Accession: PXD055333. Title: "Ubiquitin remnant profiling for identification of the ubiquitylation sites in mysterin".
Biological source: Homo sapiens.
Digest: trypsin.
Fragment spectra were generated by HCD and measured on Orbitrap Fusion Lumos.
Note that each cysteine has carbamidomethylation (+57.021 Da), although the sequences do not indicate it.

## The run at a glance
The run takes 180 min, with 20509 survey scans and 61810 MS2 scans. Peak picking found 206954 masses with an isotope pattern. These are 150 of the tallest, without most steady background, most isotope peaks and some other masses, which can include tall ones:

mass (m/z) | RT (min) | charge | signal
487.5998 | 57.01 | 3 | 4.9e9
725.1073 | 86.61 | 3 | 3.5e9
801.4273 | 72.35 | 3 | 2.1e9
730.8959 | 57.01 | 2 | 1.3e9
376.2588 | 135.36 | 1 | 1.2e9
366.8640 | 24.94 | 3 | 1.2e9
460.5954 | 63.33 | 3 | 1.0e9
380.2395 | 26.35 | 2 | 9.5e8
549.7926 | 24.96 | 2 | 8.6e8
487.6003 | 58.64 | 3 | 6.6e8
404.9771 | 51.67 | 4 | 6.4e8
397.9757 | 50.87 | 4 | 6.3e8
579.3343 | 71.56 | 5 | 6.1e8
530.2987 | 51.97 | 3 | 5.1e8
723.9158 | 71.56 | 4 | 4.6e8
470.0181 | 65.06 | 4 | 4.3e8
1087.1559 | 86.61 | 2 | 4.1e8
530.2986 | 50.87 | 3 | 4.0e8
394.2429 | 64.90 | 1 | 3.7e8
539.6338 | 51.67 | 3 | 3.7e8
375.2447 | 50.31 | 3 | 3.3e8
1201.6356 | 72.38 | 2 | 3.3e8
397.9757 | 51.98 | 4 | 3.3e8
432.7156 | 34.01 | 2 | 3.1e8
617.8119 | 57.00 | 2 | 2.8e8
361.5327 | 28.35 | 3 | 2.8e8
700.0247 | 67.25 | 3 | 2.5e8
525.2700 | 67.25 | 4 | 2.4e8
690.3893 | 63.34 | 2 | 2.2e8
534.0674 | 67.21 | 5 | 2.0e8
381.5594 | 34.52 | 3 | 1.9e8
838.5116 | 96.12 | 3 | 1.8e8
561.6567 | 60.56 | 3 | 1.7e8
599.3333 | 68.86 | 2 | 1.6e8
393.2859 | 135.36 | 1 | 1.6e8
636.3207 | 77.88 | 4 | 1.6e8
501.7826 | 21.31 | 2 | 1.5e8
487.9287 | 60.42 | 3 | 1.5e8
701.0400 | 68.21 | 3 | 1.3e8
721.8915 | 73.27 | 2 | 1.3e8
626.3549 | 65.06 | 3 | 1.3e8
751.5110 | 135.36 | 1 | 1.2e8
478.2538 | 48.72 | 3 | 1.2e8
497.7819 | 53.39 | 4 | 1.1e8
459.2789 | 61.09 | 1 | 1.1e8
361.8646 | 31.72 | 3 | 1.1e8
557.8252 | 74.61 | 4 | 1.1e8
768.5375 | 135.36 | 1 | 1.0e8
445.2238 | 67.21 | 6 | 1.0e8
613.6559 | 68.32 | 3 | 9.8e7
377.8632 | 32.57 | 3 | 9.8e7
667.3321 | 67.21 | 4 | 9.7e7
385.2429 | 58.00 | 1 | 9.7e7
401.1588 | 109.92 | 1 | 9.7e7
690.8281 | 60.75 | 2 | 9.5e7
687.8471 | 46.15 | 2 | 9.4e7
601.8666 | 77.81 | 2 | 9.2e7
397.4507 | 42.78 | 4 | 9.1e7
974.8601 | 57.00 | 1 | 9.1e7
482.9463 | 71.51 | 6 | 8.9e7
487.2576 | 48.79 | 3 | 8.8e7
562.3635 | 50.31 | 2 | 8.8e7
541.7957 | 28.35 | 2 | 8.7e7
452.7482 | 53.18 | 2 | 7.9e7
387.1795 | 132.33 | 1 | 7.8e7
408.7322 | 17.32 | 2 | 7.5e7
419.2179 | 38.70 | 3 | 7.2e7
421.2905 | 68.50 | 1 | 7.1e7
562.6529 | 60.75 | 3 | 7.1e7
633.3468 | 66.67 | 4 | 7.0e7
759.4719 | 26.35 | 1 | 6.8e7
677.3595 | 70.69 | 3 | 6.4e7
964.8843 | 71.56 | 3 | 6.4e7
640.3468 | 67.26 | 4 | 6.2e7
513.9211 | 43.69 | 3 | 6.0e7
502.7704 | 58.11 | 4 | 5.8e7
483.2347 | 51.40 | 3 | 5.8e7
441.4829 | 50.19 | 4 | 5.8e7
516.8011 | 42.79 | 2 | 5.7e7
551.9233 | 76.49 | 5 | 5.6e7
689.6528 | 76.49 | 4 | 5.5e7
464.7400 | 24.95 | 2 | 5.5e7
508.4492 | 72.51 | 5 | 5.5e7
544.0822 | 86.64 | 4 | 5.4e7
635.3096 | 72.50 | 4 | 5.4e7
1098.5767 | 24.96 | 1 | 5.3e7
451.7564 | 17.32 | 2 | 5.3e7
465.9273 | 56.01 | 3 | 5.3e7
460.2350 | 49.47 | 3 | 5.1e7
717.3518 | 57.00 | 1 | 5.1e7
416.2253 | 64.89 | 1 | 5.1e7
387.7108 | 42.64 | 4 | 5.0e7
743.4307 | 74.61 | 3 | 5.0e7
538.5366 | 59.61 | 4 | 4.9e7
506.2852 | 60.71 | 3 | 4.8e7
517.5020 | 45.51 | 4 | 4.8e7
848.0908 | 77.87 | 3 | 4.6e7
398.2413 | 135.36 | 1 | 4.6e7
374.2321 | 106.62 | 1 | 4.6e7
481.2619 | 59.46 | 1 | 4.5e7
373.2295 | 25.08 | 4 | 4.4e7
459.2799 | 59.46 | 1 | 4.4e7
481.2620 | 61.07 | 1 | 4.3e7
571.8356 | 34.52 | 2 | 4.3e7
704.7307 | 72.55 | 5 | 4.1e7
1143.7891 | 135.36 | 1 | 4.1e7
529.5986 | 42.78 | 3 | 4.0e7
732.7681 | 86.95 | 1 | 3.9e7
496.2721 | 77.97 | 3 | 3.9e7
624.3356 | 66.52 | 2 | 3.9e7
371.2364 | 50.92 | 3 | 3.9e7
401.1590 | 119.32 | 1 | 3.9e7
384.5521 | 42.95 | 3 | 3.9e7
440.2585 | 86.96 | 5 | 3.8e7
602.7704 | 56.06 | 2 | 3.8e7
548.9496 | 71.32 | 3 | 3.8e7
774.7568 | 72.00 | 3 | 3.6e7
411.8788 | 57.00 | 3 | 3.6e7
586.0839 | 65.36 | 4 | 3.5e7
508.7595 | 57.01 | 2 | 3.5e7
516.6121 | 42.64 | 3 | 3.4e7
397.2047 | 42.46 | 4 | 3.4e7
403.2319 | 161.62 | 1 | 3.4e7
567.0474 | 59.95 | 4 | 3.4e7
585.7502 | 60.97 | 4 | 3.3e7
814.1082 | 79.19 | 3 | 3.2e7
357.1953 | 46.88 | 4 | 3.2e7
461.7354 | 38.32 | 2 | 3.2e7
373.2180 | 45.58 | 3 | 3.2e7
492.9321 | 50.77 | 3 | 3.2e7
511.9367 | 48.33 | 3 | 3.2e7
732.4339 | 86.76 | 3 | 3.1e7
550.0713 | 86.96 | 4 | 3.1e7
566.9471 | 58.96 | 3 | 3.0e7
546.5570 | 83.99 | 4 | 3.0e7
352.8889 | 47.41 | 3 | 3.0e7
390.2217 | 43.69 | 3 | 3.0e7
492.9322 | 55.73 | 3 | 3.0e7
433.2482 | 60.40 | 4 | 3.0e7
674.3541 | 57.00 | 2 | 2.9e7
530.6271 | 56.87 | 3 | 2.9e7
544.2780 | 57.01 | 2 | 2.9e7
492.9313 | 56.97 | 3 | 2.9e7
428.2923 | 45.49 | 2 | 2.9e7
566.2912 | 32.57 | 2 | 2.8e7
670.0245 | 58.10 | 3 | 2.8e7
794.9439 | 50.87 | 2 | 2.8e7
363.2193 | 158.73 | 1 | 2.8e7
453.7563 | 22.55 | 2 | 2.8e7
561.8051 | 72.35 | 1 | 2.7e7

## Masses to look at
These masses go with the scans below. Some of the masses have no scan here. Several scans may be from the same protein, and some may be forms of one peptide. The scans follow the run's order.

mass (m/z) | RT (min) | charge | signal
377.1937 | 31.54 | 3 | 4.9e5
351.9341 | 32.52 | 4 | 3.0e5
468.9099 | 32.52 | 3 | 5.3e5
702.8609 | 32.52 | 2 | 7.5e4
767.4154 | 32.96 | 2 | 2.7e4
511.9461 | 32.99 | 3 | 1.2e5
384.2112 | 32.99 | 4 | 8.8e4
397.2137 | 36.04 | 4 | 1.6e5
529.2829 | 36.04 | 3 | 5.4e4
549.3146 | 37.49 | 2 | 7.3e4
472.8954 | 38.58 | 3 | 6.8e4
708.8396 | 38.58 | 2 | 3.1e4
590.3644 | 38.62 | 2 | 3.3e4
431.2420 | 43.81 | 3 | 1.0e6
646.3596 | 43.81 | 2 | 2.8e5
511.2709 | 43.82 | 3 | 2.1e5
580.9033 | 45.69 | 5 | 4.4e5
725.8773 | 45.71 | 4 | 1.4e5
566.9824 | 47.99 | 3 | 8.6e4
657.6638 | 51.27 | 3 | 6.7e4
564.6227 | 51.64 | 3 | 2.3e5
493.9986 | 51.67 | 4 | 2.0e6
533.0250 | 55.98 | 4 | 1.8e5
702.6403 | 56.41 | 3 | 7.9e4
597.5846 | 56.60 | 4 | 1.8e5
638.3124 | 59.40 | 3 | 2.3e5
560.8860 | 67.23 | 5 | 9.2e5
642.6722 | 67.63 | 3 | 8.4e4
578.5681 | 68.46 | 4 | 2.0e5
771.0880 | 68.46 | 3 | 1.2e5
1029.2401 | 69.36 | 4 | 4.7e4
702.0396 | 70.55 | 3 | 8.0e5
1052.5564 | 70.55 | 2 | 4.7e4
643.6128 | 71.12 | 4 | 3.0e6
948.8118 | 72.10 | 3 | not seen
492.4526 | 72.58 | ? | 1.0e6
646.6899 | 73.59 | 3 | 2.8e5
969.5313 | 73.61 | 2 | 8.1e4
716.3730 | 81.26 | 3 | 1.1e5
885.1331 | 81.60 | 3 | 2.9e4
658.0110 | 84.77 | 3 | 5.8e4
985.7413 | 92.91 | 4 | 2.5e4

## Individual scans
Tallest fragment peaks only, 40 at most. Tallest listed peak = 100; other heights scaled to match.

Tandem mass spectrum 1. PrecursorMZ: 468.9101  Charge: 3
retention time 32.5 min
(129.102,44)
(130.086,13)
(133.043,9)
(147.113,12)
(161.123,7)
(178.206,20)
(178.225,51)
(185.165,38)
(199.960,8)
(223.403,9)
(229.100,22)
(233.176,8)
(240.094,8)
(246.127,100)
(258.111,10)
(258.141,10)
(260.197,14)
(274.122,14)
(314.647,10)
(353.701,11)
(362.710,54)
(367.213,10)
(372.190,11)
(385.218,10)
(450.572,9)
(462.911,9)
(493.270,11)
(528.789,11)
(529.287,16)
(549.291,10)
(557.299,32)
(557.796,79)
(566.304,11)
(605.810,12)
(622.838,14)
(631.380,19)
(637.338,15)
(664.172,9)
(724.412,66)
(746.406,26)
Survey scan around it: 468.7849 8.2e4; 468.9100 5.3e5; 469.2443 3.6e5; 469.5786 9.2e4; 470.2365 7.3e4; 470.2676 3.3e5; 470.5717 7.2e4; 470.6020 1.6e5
Candidates, best first:
1. CIQEKDEK[GG]LK (0.99)
Source protein: Kinectin (KTN1, Q86UP2)
Peak annotations:
- a2, 246.13
- y8-NH3++, 557.80
- y1-H2O, 129.10
- y8-H2O++, 557.30
- y5, 746.41
- y4, 631.38
- y2, 260.20
- b2, 274.12
- y1-NH3, 130.09
- y1, 147.11
- int. EK[GG], 372.19
- y8++, 566.30
- y7-H2O++, 493.27
- p-H2O+++, 462.91
- a1, 133.04

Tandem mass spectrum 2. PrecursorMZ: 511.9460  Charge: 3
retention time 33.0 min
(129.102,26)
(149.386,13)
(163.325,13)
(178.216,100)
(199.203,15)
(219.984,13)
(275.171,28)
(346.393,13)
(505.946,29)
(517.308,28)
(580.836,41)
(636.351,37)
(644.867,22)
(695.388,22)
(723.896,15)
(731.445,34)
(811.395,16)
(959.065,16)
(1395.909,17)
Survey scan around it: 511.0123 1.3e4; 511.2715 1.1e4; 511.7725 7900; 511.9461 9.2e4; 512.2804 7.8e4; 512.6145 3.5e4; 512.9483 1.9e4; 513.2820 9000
Candidates, best first:
1. SGTQSDKVTLK[GG]GAK (0.98)
Source protein: Vigilin (HDLBP, Q00341)
Peak annotations:
- y10++, 580.84
- y11-NH3++, 636.35
- y6, 731.45
- p-H2O+++, 505.95
- y3, 275.17
- y4, 517.31
- y1-H2O, 129.10
- y11++, 644.87
- y12++, 695.39
- y13++, 723.90

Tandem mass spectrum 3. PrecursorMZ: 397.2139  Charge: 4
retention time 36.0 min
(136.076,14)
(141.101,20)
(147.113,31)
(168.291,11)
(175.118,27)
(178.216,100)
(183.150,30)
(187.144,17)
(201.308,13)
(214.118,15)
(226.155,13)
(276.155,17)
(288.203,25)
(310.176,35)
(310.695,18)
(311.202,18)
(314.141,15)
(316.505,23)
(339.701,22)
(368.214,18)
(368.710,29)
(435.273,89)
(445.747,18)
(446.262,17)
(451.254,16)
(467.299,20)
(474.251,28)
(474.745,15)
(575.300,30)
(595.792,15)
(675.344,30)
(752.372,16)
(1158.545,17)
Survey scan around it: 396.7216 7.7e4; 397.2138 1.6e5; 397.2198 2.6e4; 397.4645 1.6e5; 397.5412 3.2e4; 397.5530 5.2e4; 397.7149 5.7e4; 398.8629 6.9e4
Candidates, best first:
1. KPIGADSK[GG]EVHYK (0.90)
2. K[GG]PIGADSKEVHYK (0.05)
The fragments leave the site open.
Source protein: Four and a half LIM domains protein 1 (FHL1, Q13642)
Peak annotations (first sequence):
- y2, 310.18
- y1, 147.11
- y5, 675.34
- b5, 467.30
- y9++, 595.79
- Y immonium, 136.08
- b2, 226.16

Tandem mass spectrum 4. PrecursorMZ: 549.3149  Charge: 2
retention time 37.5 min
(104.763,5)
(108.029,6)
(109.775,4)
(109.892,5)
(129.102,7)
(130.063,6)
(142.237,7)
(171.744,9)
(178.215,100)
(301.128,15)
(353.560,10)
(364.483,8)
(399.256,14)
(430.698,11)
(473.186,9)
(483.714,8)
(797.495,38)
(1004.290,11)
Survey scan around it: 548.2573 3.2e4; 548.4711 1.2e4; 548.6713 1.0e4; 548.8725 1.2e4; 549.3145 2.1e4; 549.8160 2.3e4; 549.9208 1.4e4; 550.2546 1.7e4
Candidates, best first:
1. YHPK[GG]IIGR (0.60)
Source protein: Vigilin (HDLBP, Q00341), if the peptide is right
Peak annotations:
- y6, 797.50
- b2, 301.13
- y6++, 399.26

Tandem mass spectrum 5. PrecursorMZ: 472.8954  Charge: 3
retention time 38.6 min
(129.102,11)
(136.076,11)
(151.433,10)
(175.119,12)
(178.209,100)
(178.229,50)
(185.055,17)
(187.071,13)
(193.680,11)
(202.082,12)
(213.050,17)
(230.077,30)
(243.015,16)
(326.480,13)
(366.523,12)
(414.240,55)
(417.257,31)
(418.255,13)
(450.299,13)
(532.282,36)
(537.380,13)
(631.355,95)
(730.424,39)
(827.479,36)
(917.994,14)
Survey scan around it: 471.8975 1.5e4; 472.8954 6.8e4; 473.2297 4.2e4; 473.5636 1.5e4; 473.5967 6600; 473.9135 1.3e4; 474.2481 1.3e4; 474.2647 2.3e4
Candidates, best first:
1. DNADSSPVVDK[GG]R (0.99)
Source protein: Kinectin (KTN1, Q86UP2)
Peak annotations:
- y4, 631.36
- y6++, 414.24
- y5, 730.42
- y3, 532.28
- y6, 827.48
- y2, 417.26
- b2, 230.08
- b2-NH3, 213.05
- int. AD, 187.07
- y1, 175.12
- a2, 202.08

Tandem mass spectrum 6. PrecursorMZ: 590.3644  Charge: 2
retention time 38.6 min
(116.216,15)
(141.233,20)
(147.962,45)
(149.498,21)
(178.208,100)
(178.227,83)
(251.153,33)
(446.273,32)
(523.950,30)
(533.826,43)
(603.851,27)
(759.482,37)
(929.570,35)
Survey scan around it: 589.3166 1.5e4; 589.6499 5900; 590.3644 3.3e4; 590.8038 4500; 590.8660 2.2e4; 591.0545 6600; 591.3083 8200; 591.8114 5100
Candidates, best first:
1. HLGLLEK[GG]KK (0.20)
2. HLGLLEKK[GG]K (0.20)
3. HLGLLEKKK[GG] (0.05)
The fragments leave the site open.
Source protein: Probable U3 small nucleolar RNA-associated protein 11 (UTP11, Q9Y3A2), if the peptide is right
Peak annotations (first sequence):
- y5, 759.48
- y7, 929.57
- b2, 251.15

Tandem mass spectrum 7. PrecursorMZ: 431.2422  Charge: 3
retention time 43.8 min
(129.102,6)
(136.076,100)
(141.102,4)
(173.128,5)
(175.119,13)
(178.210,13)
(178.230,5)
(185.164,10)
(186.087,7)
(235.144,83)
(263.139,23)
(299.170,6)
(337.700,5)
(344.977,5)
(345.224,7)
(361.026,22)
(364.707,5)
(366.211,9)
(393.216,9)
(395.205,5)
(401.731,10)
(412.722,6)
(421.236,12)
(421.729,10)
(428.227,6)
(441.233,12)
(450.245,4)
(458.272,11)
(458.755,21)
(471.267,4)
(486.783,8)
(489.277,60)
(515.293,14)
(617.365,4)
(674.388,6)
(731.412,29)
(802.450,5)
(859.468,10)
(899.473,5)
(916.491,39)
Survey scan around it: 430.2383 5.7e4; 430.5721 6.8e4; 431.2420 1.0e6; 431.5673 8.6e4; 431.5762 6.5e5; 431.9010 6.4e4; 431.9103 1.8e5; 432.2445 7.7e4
Candidates, best first:
1. YVIGQK[GG]GSGIR (0.99)
Source protein: Vigilin (HDLBP, Q00341)
Peak annotations:
- Y immonium, 136.08
- a2, 235.14
- y5, 489.28
- y8, 916.49
- y6, 731.41
- b2, 263.14
- y8++, 458.76
- y9++, 515.29
- y1, 175.12
- y7-H2O++, 421.24
- y7, 859.47
- b7-H2O++, 421.73
- y6++, 366.21
- b6-H2O++, 393.22
- y3, 345.22
- int. GQ, 186.09
- int. IGQ, 299.17
- int. GQK[GG], 428.23
- y8-NH3, 899.47
- y5-H2O, 471.27

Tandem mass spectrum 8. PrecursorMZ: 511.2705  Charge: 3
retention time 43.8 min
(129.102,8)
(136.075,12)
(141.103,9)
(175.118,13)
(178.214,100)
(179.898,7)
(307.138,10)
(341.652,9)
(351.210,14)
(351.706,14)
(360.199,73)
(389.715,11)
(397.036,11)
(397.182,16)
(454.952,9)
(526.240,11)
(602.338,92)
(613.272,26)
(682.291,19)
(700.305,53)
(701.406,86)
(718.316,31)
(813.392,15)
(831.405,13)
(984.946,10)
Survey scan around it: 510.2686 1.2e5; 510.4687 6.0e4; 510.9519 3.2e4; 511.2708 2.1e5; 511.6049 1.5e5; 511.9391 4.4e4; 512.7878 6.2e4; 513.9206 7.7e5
Candidates, best first:
1. HSATFSSIVK[GG]GQR (0.99)
Source protein: Microtubule-associated protein 1S (MAP1S, Q66K74)
Peak annotations:
- y4, 602.34
- y5, 701.41
- y3, 360.20
- b7-H2O, 700.31
- b7, 718.32
- b6-H2O, 613.27
- b4, 397.18
- b8-H2O, 813.39
- y5++, 351.21
- b8, 831.41
- y1, 175.12
- b5-H2O, 526.24
- b6-H2O++, 307.14

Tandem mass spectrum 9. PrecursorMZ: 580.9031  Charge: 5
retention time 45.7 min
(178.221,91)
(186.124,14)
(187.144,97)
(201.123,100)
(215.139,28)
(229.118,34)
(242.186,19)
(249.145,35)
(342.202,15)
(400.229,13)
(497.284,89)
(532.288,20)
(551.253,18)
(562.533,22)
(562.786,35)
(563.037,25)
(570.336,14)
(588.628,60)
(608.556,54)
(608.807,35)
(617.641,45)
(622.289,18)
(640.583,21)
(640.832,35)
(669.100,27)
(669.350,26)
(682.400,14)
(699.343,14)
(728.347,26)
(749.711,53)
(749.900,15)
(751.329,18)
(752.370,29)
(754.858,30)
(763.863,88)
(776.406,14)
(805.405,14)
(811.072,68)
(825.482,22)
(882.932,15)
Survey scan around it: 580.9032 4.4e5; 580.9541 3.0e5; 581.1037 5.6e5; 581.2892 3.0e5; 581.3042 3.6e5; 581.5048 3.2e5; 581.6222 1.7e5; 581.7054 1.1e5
Candidates, best first:
1. DILK[GG]PSPGKSPGTRPEDEAEGKPPQR (0.70)
2. DILKPSPGK[GG]SPGTRPEDEAEGKPPQR (0.20)
The fragments leave the site open.
Source protein: Sodium- and chloride-dependent taurine transporter (SLC6A6, P31641)
Peak annotations (first sequence):
- a2, 201.12
- y4, 497.28
- y16+++, 588.63
- y17+++, 617.64
- y4++, 249.15
- b2, 229.12
- b3, 342.20
- y14++, 805.41
- y6, 682.40
- y3, 400.23

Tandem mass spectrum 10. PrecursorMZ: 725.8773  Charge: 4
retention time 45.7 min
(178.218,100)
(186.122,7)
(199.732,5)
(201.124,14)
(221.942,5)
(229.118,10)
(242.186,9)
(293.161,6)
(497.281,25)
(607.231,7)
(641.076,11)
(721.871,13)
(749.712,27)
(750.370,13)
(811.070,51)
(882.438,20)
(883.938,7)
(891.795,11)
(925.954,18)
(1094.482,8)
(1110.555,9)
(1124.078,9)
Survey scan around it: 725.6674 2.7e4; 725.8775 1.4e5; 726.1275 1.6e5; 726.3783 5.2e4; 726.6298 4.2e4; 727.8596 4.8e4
Candidates, best first:
1. DILK[GG]PSPGKSPGTRPEDEAEGKPPQR (0.45)
2. DILKPSPGK[GG]SPGTRPEDEAEGKPPQR (0.15)
The fragments leave the site open.
Source protein: Sodium- and chloride-dependent taurine transporter (SLC6A6, P31641), if the peptide is right
Peak annotations (first sequence):
- y4, 497.28
- y16++, 882.44
- y17++, 925.95
- a2, 201.12
- b2, 229.12
- y21++, 1110.56

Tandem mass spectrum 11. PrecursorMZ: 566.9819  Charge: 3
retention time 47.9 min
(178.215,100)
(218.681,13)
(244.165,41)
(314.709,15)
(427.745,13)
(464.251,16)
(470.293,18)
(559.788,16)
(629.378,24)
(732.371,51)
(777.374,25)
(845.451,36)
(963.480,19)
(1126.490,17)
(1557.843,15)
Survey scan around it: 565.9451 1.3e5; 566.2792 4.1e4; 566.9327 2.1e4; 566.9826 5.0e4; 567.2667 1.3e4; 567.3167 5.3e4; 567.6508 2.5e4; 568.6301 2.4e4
Candidates, best first:
1. KGQNLAK[GG]ITQQMPK (0.50)
2. K[GG]GQNLAKITQQMPK (0.10)
The fragments leave the site open.
Source protein: Vigilin (HDLBP, Q00341), if the peptide is right
Peak annotations (first sequence):
- y6, 732.37
- y2, 244.17
- y7, 845.45
- b7++, 427.75

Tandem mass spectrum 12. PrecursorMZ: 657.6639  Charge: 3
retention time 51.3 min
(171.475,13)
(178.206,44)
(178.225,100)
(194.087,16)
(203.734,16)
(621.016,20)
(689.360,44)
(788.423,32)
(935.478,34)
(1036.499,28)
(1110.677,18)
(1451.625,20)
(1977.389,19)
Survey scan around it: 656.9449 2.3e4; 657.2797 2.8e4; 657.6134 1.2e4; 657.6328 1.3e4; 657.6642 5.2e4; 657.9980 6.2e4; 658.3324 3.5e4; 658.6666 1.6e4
Candidates, best first:
1. CLHPLANETFVAK[GG]DNK (0.55)
Source protein: Four and a half LIM domains protein 1 (FHL1, Q13642), if the peptide is right
Peak annotations:
- y5, 689.36
- y7, 935.48
- y6, 788.42
- b9, 1036.50

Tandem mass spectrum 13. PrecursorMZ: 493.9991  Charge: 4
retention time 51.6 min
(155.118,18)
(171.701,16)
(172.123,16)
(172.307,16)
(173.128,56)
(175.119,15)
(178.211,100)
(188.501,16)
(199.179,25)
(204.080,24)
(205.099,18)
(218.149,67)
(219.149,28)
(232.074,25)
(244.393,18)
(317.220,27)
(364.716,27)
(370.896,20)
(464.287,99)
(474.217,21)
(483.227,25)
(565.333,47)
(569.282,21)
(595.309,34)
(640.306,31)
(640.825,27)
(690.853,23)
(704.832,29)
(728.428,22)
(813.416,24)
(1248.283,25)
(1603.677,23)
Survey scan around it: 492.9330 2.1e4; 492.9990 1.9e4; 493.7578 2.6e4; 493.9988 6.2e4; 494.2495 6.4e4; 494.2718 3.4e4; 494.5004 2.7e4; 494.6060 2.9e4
Candidates, best first:
1. CAK[GG]CLHPLANETFVAK (0.90)
Source protein: Four and a half LIM domains protein 1 (FHL1, Q13642)
Peak annotations:
- y4, 464.29
- y2, 218.15
- y5, 565.33
- b10++, 640.31
- b11++, 704.83
- y3, 317.22
- b2, 232.07
- a2, 204.08
- b3, 474.22

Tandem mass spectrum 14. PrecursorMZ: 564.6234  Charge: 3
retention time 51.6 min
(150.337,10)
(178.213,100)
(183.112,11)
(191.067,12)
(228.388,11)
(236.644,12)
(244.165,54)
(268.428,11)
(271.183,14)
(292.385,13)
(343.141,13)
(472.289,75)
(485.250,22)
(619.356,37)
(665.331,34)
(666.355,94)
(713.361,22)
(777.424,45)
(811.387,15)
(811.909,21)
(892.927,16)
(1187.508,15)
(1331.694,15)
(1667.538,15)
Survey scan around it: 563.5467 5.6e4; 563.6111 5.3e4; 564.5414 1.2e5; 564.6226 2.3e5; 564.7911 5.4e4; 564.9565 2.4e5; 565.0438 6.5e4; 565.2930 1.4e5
Candidates, best first:
1. MTQPQSK[GG]SAFPLSR (0.90)
Source protein: NF-kappa-B inhibitor-interacting Ras-like protein 2 (NKIRAS2, Q9NYR9)
Peak annotations:
- y11++, 666.36
- y4, 472.29
- y7, 777.42
- y5, 619.36
- int. PQSK[GG]SA, 713.36
- y11, 1331.69
- b3-H2O, 343.14
- y4++, 236.64

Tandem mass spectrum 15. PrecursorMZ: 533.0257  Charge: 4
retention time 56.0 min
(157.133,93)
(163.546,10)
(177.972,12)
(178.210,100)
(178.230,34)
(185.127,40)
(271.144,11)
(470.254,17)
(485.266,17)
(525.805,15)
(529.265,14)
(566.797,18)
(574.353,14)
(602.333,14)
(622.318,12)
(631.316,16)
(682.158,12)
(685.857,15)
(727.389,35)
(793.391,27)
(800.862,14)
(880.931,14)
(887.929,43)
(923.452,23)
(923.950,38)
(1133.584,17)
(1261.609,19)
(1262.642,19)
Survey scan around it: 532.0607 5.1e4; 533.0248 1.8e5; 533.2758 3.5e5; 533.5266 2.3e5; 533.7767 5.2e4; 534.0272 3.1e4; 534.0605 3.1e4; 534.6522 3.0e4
Candidates, best first:
1. AIVAGDQNVEYK[GG]GTVWHK (0.90)
Source protein: Four and a half LIM domains protein 1 (FHL1, Q13642)
Peak annotations:
- a2, 157.13
- y14++, 887.93
- b2, 185.13
- b16++ isotope, 923.95
- y6, 727.39
- y12-NH3++, 793.39
- b16++, 923.45
- y9, 1261.61
- y8++, 566.80
- y3, 470.25
- y7++, 485.27
- y9++, 631.32
- y9-H2O++, 622.32

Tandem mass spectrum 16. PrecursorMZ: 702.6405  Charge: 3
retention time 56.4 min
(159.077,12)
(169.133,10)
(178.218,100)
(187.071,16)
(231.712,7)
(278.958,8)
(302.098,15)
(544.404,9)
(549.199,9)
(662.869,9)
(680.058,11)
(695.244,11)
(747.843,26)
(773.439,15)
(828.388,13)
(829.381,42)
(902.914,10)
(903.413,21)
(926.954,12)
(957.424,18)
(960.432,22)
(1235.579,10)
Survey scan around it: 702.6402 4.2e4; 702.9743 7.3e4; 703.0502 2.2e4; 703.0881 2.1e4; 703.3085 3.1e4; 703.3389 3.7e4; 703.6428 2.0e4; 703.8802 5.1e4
Candidates, best first:
1. GEDFYCVTCHETK[GG]FAK (0.75)
2. GEDFYCVTCHETKFAK[GG] (0.15)
The fragments leave the site open.
Source protein: Four and a half LIM domains protein 1 (FHL1, Q13642)
Peak annotations (first sequence):
- y12++, 829.38
- y11++, 747.84
- y14++, 960.43
- y13++ isotope, 903.41
- b2, 187.07
- b3, 302.10
- a2, 159.08
- y13++, 902.91
- y9, 1235.58

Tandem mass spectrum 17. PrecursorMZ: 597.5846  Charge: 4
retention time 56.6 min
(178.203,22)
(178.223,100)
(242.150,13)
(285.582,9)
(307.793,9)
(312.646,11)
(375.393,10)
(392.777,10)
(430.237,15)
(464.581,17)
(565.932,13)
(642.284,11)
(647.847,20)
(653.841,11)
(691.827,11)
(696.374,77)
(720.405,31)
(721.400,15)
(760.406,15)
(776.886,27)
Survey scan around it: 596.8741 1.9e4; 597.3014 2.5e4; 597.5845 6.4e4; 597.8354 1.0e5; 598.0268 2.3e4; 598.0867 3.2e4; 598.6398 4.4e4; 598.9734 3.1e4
Candidates, best first:
1. LQSLLAK[GG]QPPTAAGRPVDASPR (0.60)
Source protein: Cytoplasmic dynein 1 light intermediate chain 1 (DYNC1LI1, Q9Y6G9), if the peptide is right
Peak annotations:
- y14++, 696.37
- y13++, 647.85
- y14+++, 464.58
- y15++, 760.41
- y4, 430.24
- b2, 242.15

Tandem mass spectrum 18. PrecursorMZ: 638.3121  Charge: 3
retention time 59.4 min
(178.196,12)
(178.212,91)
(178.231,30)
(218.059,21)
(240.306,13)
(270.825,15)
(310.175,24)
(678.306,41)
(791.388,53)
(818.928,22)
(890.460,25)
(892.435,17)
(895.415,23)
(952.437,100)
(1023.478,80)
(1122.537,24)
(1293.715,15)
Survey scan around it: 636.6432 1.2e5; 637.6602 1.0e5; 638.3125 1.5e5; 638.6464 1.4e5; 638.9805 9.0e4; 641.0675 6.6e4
Candidates, best first:
1. GCFK[GG]AIVAGDQNVEYK (0.90)
Source protein: Four and a half LIM domains protein 1 (FHL1, Q13642)
Peak annotations:
- y8, 952.44
- y9, 1023.48
- b6, 791.39
- b5, 678.31
- b7, 890.46
- y2, 310.18
- y10, 1122.54
- y7, 895.42
- b2, 218.06

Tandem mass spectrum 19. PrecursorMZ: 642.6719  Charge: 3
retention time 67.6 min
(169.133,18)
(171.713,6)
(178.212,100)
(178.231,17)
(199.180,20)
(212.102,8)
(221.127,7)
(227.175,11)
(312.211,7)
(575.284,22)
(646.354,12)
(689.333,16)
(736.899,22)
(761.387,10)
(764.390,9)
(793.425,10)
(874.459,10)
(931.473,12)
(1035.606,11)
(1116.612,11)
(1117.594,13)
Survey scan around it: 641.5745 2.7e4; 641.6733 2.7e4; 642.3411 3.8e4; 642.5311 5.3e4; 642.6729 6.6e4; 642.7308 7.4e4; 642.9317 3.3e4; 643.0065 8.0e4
Candidates, best first:
1. SGPVILADEIK[GG]NPAMEK (0.90)
Source protein: Arfaptin-1 (ARFIP1, P53367)
Peak annotations:
- y5, 575.28
- y6, 689.33
- y7, 931.47
- y13++, 793.43

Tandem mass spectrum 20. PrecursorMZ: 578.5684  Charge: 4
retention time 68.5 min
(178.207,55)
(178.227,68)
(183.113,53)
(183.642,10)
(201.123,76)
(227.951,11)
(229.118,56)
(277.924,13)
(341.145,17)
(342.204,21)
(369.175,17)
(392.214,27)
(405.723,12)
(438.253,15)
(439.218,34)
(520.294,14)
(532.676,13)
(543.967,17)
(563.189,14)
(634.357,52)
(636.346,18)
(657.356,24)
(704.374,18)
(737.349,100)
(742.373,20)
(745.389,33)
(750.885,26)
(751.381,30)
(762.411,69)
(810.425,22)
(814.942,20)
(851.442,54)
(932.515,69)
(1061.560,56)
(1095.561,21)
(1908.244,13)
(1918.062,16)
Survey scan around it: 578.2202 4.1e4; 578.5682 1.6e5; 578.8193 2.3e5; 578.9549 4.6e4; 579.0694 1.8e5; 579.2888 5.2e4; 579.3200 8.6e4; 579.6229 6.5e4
Candidates, best first:
1. EVIDLLKPDQVEGIQK[GG]SGTK (0.99)
Source protein: Kinectin (KTN1, Q86UP2)
Peak annotations:
- a2, 201.12
- y6, 762.41
- y8, 932.52
- y9, 1061.56
- b2, 229.12
- y5, 634.36
- b4-H2O, 439.22
- y6-NH3, 745.39
- y13++ isotope, 751.38
- y4, 392.21
- y13++, 750.89
- y17+++, 657.36
- b3, 342.20
- y13-NH3++, 742.37
- y14++, 814.94
- int. PDQ, 341.15
- y7++, 438.25

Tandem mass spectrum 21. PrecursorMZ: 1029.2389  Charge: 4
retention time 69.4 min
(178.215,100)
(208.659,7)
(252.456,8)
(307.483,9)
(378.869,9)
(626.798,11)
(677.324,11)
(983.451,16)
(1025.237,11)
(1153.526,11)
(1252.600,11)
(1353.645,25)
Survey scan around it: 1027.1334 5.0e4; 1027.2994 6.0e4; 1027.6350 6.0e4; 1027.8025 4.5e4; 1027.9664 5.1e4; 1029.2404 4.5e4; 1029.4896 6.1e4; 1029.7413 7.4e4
Candidates, best first:
1. LEHDVNIQFPDKDDGNQPQDQITITGYEK[GG]NTEAAR (0.60)
Source protein: Vigilin (HDLBP, Q00341), if the peptide is right
Peak annotations:
- y11, 1353.65
- b17++, 983.45
- y11++, 677.32
- y10++, 626.80
- b20++, 1153.53
- y10, 1252.60

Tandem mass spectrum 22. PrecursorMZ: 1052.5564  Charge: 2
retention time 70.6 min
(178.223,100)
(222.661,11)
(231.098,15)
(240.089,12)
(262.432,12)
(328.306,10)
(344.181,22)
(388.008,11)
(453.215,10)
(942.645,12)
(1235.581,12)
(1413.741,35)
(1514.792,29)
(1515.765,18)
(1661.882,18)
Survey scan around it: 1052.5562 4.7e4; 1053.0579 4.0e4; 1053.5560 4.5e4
Candidates, best first:
1. TEIVFTGEK[GG]EQLAQAVAR (0.90)
Source protein: Vigilin (HDLBP, Q00341)
Peak annotations:
- y12, 1413.74
- y13, 1514.79
- b3, 344.18
- y14, 1661.88
- b2, 231.10

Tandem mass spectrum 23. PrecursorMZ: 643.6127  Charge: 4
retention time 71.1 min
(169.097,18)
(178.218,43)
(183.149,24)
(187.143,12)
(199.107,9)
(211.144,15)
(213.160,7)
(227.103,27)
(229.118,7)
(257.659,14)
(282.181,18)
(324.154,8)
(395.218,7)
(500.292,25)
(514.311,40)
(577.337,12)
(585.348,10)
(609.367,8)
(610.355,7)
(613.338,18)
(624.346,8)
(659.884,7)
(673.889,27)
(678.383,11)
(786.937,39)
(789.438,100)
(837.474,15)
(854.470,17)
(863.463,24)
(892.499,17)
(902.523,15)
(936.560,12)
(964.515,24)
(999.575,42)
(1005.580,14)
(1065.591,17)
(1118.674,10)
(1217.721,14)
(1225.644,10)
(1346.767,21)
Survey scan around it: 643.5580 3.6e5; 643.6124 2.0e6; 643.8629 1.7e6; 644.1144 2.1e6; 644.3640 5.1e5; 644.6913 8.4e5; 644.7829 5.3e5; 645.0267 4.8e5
Candidates, best first:
1. APIPQKQEILVEPEPLFGAPK[GG]R (0.99)
Source protein: UBX domain-containing protein 7 (UBXN7, O94888)
Peak annotations:
- y6, 789.44
- y8, 999.58
- y3, 514.31
- b14++, 786.94
- int. EP, 227.10
- b12++, 673.89
- y8++, 500.29
- int. PI-CO, 183.15
- b12, 1346.77
- b3, 282.18
- b2, 169.10
- y10++, 613.34
- b8, 892.50
- y7, 902.52
- int. PI, 211.14
- b9, 1005.58
- y3++, 257.66
- b11, 1217.72
- y4, 585.35
- int. EP-CO, 199.11
- int. PEP, 324.15
- b11++, 609.37
- y6++, 395.22
- int. LV, 213.16
- int. VE, 229.12

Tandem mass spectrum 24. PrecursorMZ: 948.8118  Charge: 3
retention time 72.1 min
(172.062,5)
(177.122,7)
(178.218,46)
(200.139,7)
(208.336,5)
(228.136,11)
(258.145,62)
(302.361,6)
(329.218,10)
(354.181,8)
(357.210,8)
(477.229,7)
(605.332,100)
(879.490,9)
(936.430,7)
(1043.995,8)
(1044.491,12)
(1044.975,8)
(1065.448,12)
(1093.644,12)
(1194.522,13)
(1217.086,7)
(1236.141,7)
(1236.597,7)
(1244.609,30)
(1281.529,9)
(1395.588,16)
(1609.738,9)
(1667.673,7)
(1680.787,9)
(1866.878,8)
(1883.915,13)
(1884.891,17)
Candidates, best first:
1. SGLVPQQIK[GG]VATLNSEEESDPPTYK (0.90)
Source protein: Vigilin (HDLBP, Q00341)
Peak annotations:
- y5, 605.33
- b3, 258.15
- y21++, 1244.61
- y12, 1395.59
- y10, 1194.52
- int. LN, 228.14
- a4, 329.22
- y14, 1609.74
- y11, 1281.53
- y15, 1680.79
- b4, 357.21
- int. LN-CO, 200.14
- y8, 936.43

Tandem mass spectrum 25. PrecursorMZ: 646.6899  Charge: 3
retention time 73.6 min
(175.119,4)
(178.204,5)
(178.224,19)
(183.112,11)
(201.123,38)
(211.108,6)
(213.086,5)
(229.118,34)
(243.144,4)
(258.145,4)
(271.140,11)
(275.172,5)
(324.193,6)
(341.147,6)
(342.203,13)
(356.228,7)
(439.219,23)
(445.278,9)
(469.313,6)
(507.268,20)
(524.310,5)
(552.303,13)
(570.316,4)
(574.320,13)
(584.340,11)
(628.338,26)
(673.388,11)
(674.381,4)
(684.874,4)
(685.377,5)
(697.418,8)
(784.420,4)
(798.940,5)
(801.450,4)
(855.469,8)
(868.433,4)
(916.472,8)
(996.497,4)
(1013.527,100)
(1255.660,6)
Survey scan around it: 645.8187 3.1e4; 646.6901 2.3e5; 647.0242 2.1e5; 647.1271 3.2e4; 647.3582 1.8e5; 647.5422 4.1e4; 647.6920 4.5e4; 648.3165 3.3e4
Against scan 20, the neutral mass is about 373.20 Da lighter. Shared peaks include that scan's b2 and b3. Moved by the same mass, divided by the ion's charge: scan 20's y14++ to 628.34 (y10++ here).
Candidates, best first:
1. EVIDLLK[GG]PDQVEGIQK (0.99)
Source protein: Kinectin (KTN1, Q86UP2)
Peak annotations:
- y9, 1013.53
- a2, 201.12
- b2, 229.12
- y10++, 628.34
- b4-H2O, 439.22
- y9++, 507.27
- b3, 342.20
- y5, 574.32
- b5-H2O, 552.30
- y6, 673.39
- int. DLLK[GG], 584.34
- y4, 445.28
- y14++, 855.47
- y8, 916.47
- int. LK[GG], 356.23
- y10, 1255.66
- int. LLK[GG], 469.31
- b3-H2O, 324.19
- int. PDQ, 341.15
- b2-H2O, 211.11
- y2, 275.17
- y13++, 798.94
- int. PD, 213.09
- y11++ isotope, 685.38
- y7, 801.45
- b5, 570.32
- y9-NH3, 996.50
- y2-NH3, 258.15
- y7-NH3, 784.42
- y11++, 684.87

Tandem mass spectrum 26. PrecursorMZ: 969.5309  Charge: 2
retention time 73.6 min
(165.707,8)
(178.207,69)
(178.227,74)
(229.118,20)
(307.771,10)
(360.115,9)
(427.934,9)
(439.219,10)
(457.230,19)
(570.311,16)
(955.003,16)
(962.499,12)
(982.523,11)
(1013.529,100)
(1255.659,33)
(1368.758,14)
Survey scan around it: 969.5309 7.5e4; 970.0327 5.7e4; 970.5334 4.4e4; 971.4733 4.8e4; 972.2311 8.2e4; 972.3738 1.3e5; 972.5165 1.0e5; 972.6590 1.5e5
Same neutral mass as scan 25, in a different charge state and at about the same time. Shared peaks include that scan's b2, b5, y9 and y10.
Candidates, best first:
1. EVIDLLK[GG]PDQVEGIQK (0.90)
Source protein: Kinectin (KTN1, Q86UP2)
Peak annotations:
- y9, 1013.53
- y10, 1255.66
- b2, 229.12
- b4, 457.23
- b5, 570.31
- y11, 1368.76
- b4-H2O, 439.22

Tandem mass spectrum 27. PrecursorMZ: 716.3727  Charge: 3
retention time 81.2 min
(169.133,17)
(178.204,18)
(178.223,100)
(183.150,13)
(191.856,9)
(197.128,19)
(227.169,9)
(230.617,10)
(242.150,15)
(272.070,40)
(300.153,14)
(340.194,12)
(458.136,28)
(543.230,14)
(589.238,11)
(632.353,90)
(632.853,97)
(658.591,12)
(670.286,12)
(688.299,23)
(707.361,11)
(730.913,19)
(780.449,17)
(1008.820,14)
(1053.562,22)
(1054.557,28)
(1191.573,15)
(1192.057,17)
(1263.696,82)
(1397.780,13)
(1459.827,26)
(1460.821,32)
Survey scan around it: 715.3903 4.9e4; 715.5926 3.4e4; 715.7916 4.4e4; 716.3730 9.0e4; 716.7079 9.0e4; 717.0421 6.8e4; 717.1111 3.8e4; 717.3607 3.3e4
Candidates, best first:
1. ECEGIVPVPLAEKLYSTK[GG] (0.45)
2. ECEGIVPVPLAEK[GG]LYSTK (0.15)
The fragments leave the site open.
Source protein: Small ribosomal subunit protein bS6m (MRPS6, P82932), if the peptide is right
Peak annotations (first sequence):
- y10++ isotope, 632.85
- y10++, 632.35
- y10, 1263.70
- b2-H2O, 272.07
- y12 isotope, 1460.82
- b4-H2O, 458.14
- y8 isotope, 1054.56
- y12, 1459.83
- b6, 688.30
- y8, 1053.56
- int. VP, 197.13
- int. VP-CO, 169.13
- b6-H2O, 670.29
- b5, 589.24

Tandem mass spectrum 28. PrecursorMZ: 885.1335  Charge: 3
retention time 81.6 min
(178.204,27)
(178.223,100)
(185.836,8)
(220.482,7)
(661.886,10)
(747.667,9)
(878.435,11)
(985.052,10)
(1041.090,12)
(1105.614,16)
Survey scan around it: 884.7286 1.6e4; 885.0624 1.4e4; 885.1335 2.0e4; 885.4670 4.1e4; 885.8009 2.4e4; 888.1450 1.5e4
Candidates, best first:
1. EWQELDDAEK[GG]VQREPLLTLVK (0.55)
2. EWQELDDAEKVQREPLLTLVK[GG] (0.05)
The fragments leave the site open.
Source protein: 26S proteasome non-ATPase regulatory subunit 2 (PSMD2, Q13200), if the peptide is right
Peak annotations (first sequence):
- y18++, 1105.61
- y17++, 1041.09

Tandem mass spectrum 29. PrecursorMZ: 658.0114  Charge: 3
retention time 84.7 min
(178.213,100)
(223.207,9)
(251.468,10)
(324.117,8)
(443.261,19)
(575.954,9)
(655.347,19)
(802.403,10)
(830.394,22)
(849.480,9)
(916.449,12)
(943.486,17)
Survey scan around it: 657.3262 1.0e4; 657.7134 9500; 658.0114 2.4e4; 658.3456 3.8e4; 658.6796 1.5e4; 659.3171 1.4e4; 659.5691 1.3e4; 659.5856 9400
Candidates, best first:
1. DK[GG]FPEVIINFPDPAQK (0.90)
Source protein: Vigilin (HDLBP, Q00341)
Peak annotations:
- b6, 830.39
- y6, 655.35
- y4, 443.26
- b7, 943.49
- y8, 916.45
- y7, 802.40

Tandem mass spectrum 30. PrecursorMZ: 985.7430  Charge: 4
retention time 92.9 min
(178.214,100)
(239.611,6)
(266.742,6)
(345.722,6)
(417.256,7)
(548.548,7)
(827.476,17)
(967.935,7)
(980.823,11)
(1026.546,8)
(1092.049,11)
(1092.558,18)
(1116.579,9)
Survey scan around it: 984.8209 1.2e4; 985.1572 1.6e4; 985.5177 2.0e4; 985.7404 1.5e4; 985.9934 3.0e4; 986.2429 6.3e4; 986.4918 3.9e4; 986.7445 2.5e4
Candidates, best first:
1. [Gln->pyro-Glu]-QKTENVFVDEPLIHATTYIPLMDNADSSPVVDK[GG]R (0.60)
Source protein: Kinectin (KTN1, Q86UP2), if the peptide is right
Peak annotations:
- b19++ isotope, 1092.56
- y6, 827.48
- b19++, 1092.05
- y9, 1116.58
- y2, 417.26

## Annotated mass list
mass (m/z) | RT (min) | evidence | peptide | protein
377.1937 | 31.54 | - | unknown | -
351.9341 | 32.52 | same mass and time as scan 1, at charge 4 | CIQEKDEK[GG]LK | KTN1
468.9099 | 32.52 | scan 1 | CIQEKDEK[GG]LK | KTN1
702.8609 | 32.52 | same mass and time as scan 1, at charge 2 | CIQEKDEK[GG]LK | KTN1
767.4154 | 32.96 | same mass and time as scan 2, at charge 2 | SGTQSDKVTLK[GG]GAK | HDLBP
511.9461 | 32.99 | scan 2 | SGTQSDKVTLK[GG]GAK | HDLBP
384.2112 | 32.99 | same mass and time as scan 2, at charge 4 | SGTQSDKVTLK[GG]GAK | HDLBP
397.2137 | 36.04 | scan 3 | KPIGADSK[GG]EVHYK (site uncertain) | FHL1
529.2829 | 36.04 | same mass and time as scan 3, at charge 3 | KPIGADSK[GG]EVHYK (site uncertain) | FHL1
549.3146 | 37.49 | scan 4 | YHPK[GG]IIGR (uncertain) | HDLBP, if the peptide is right
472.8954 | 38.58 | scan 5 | DNADSSPVVDK[GG]R | KTN1
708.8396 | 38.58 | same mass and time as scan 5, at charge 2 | DNADSSPVVDK[GG]R | KTN1
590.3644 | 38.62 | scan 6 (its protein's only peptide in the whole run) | HLGLLEK[GG]KK (only a guess) | UTP11, if the peptide is right (rests on one peptide)
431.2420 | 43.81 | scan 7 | YVIGQK[GG]GSGIR | HDLBP
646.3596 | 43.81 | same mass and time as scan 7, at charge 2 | YVIGQK[GG]GSGIR | HDLBP
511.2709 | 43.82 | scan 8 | HSATFSSIVK[GG]GQR | MAP1S
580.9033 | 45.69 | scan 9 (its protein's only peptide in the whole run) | DILK[GG]PSPGKSPGTRPEDEAEGKPPQR (site uncertain) | SLC6A6 (rests on one peptide)
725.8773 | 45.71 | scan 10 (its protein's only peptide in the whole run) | DILK[GG]PSPGKSPGTRPEDEAEGKPPQR (only a guess) | SLC6A6, if the peptide is right (rests on one peptide)
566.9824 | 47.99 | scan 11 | KGQNLAK[GG]ITQQMPK (only a guess) | HDLBP, if the peptide is right
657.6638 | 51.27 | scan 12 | CLHPLANETFVAK[GG]DNK (uncertain) | FHL1, if the peptide is right
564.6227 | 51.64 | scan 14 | MTQPQSK[GG]SAFPLSR | NKIRAS2
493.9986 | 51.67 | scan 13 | CAK[GG]CLHPLANETFVAK | FHL1
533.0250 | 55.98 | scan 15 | AIVAGDQNVEYK[GG]GTVWHK | FHL1
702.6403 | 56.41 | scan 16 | GEDFYCVTCHETK[GG]FAK (site uncertain) | FHL1
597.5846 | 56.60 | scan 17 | LQSLLAK[GG]QPPTAAGRPVDASPR (uncertain) | DYNC1LI1, if the peptide is right
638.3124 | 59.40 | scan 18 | GCFK[GG]AIVAGDQNVEYK | FHL1
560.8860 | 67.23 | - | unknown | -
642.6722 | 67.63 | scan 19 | SGPVILADEIK[GG]NPAMEK | ARFIP1
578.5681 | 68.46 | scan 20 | EVIDLLKPDQVEGIQK[GG]SGTK | KTN1
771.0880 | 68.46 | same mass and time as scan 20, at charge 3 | EVIDLLKPDQVEGIQK[GG]SGTK | KTN1
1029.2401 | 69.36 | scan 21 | LEHDVNIQFPDKDDGNQPQDQITITGYEK[GG]NTEAAR (uncertain) | HDLBP, if the peptide is right
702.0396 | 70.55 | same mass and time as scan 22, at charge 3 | TEIVFTGEK[GG]EQLAQAVAR | HDLBP
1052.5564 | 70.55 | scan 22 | TEIVFTGEK[GG]EQLAQAVAR | HDLBP
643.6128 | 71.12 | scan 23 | APIPQKQEILVEPEPLFGAPK[GG]R | UBXN7
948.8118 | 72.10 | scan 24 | SGLVPQQIK[GG]VATLNSEEESDPPTYK | HDLBP
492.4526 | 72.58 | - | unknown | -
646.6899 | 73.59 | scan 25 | EVIDLLK[GG]PDQVEGIQK | KTN1
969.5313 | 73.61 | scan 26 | EVIDLLK[GG]PDQVEGIQK | KTN1
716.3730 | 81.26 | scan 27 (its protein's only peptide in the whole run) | ECEGIVPVPLAEKLYSTK[GG] (only a guess) | MRPS6, if the peptide is right (rests on one peptide)
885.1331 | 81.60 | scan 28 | EWQELDDAEK[GG]VQREPLLTLVK (uncertain) | PSMD2, if the peptide is right
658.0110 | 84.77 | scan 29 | DK[GG]FPEVIINFPDPAQK | HDLBP
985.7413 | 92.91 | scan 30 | [Gln->pyro-Glu]-QKTENVFVDEPLIHATTYIPLMDNADSSPVVDK[GG]R (uncertain) | KTN1, if the peptide is right

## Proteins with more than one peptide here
- Scans 1, 5, 20, 25 and 26: 4 peptides of Kinectin (KTN1, Q86UP2). These scans cover residues 238-269 and 736-745 of its 1357 residues. Scan 30 may belong here too.
- Scans 2, 7, 22, 24 and 29: 5 peptides of Vigilin (HDLBP, Q00341). These scans cover residues 17-41, 266-283, 535-550, 840-853 and 986-996 of its 1268 residues. Scans 4, 11 and 21 may belong here too.
- Scans 3, 13, 15, 16 and 18: 5 peptides of Four and a half LIM domains protein 1 (FHL1, Q13642). These scans cover residues 45-57, 68-83, 103-124 and 145-160 of its 323 residues. Scan 12 may belong here too.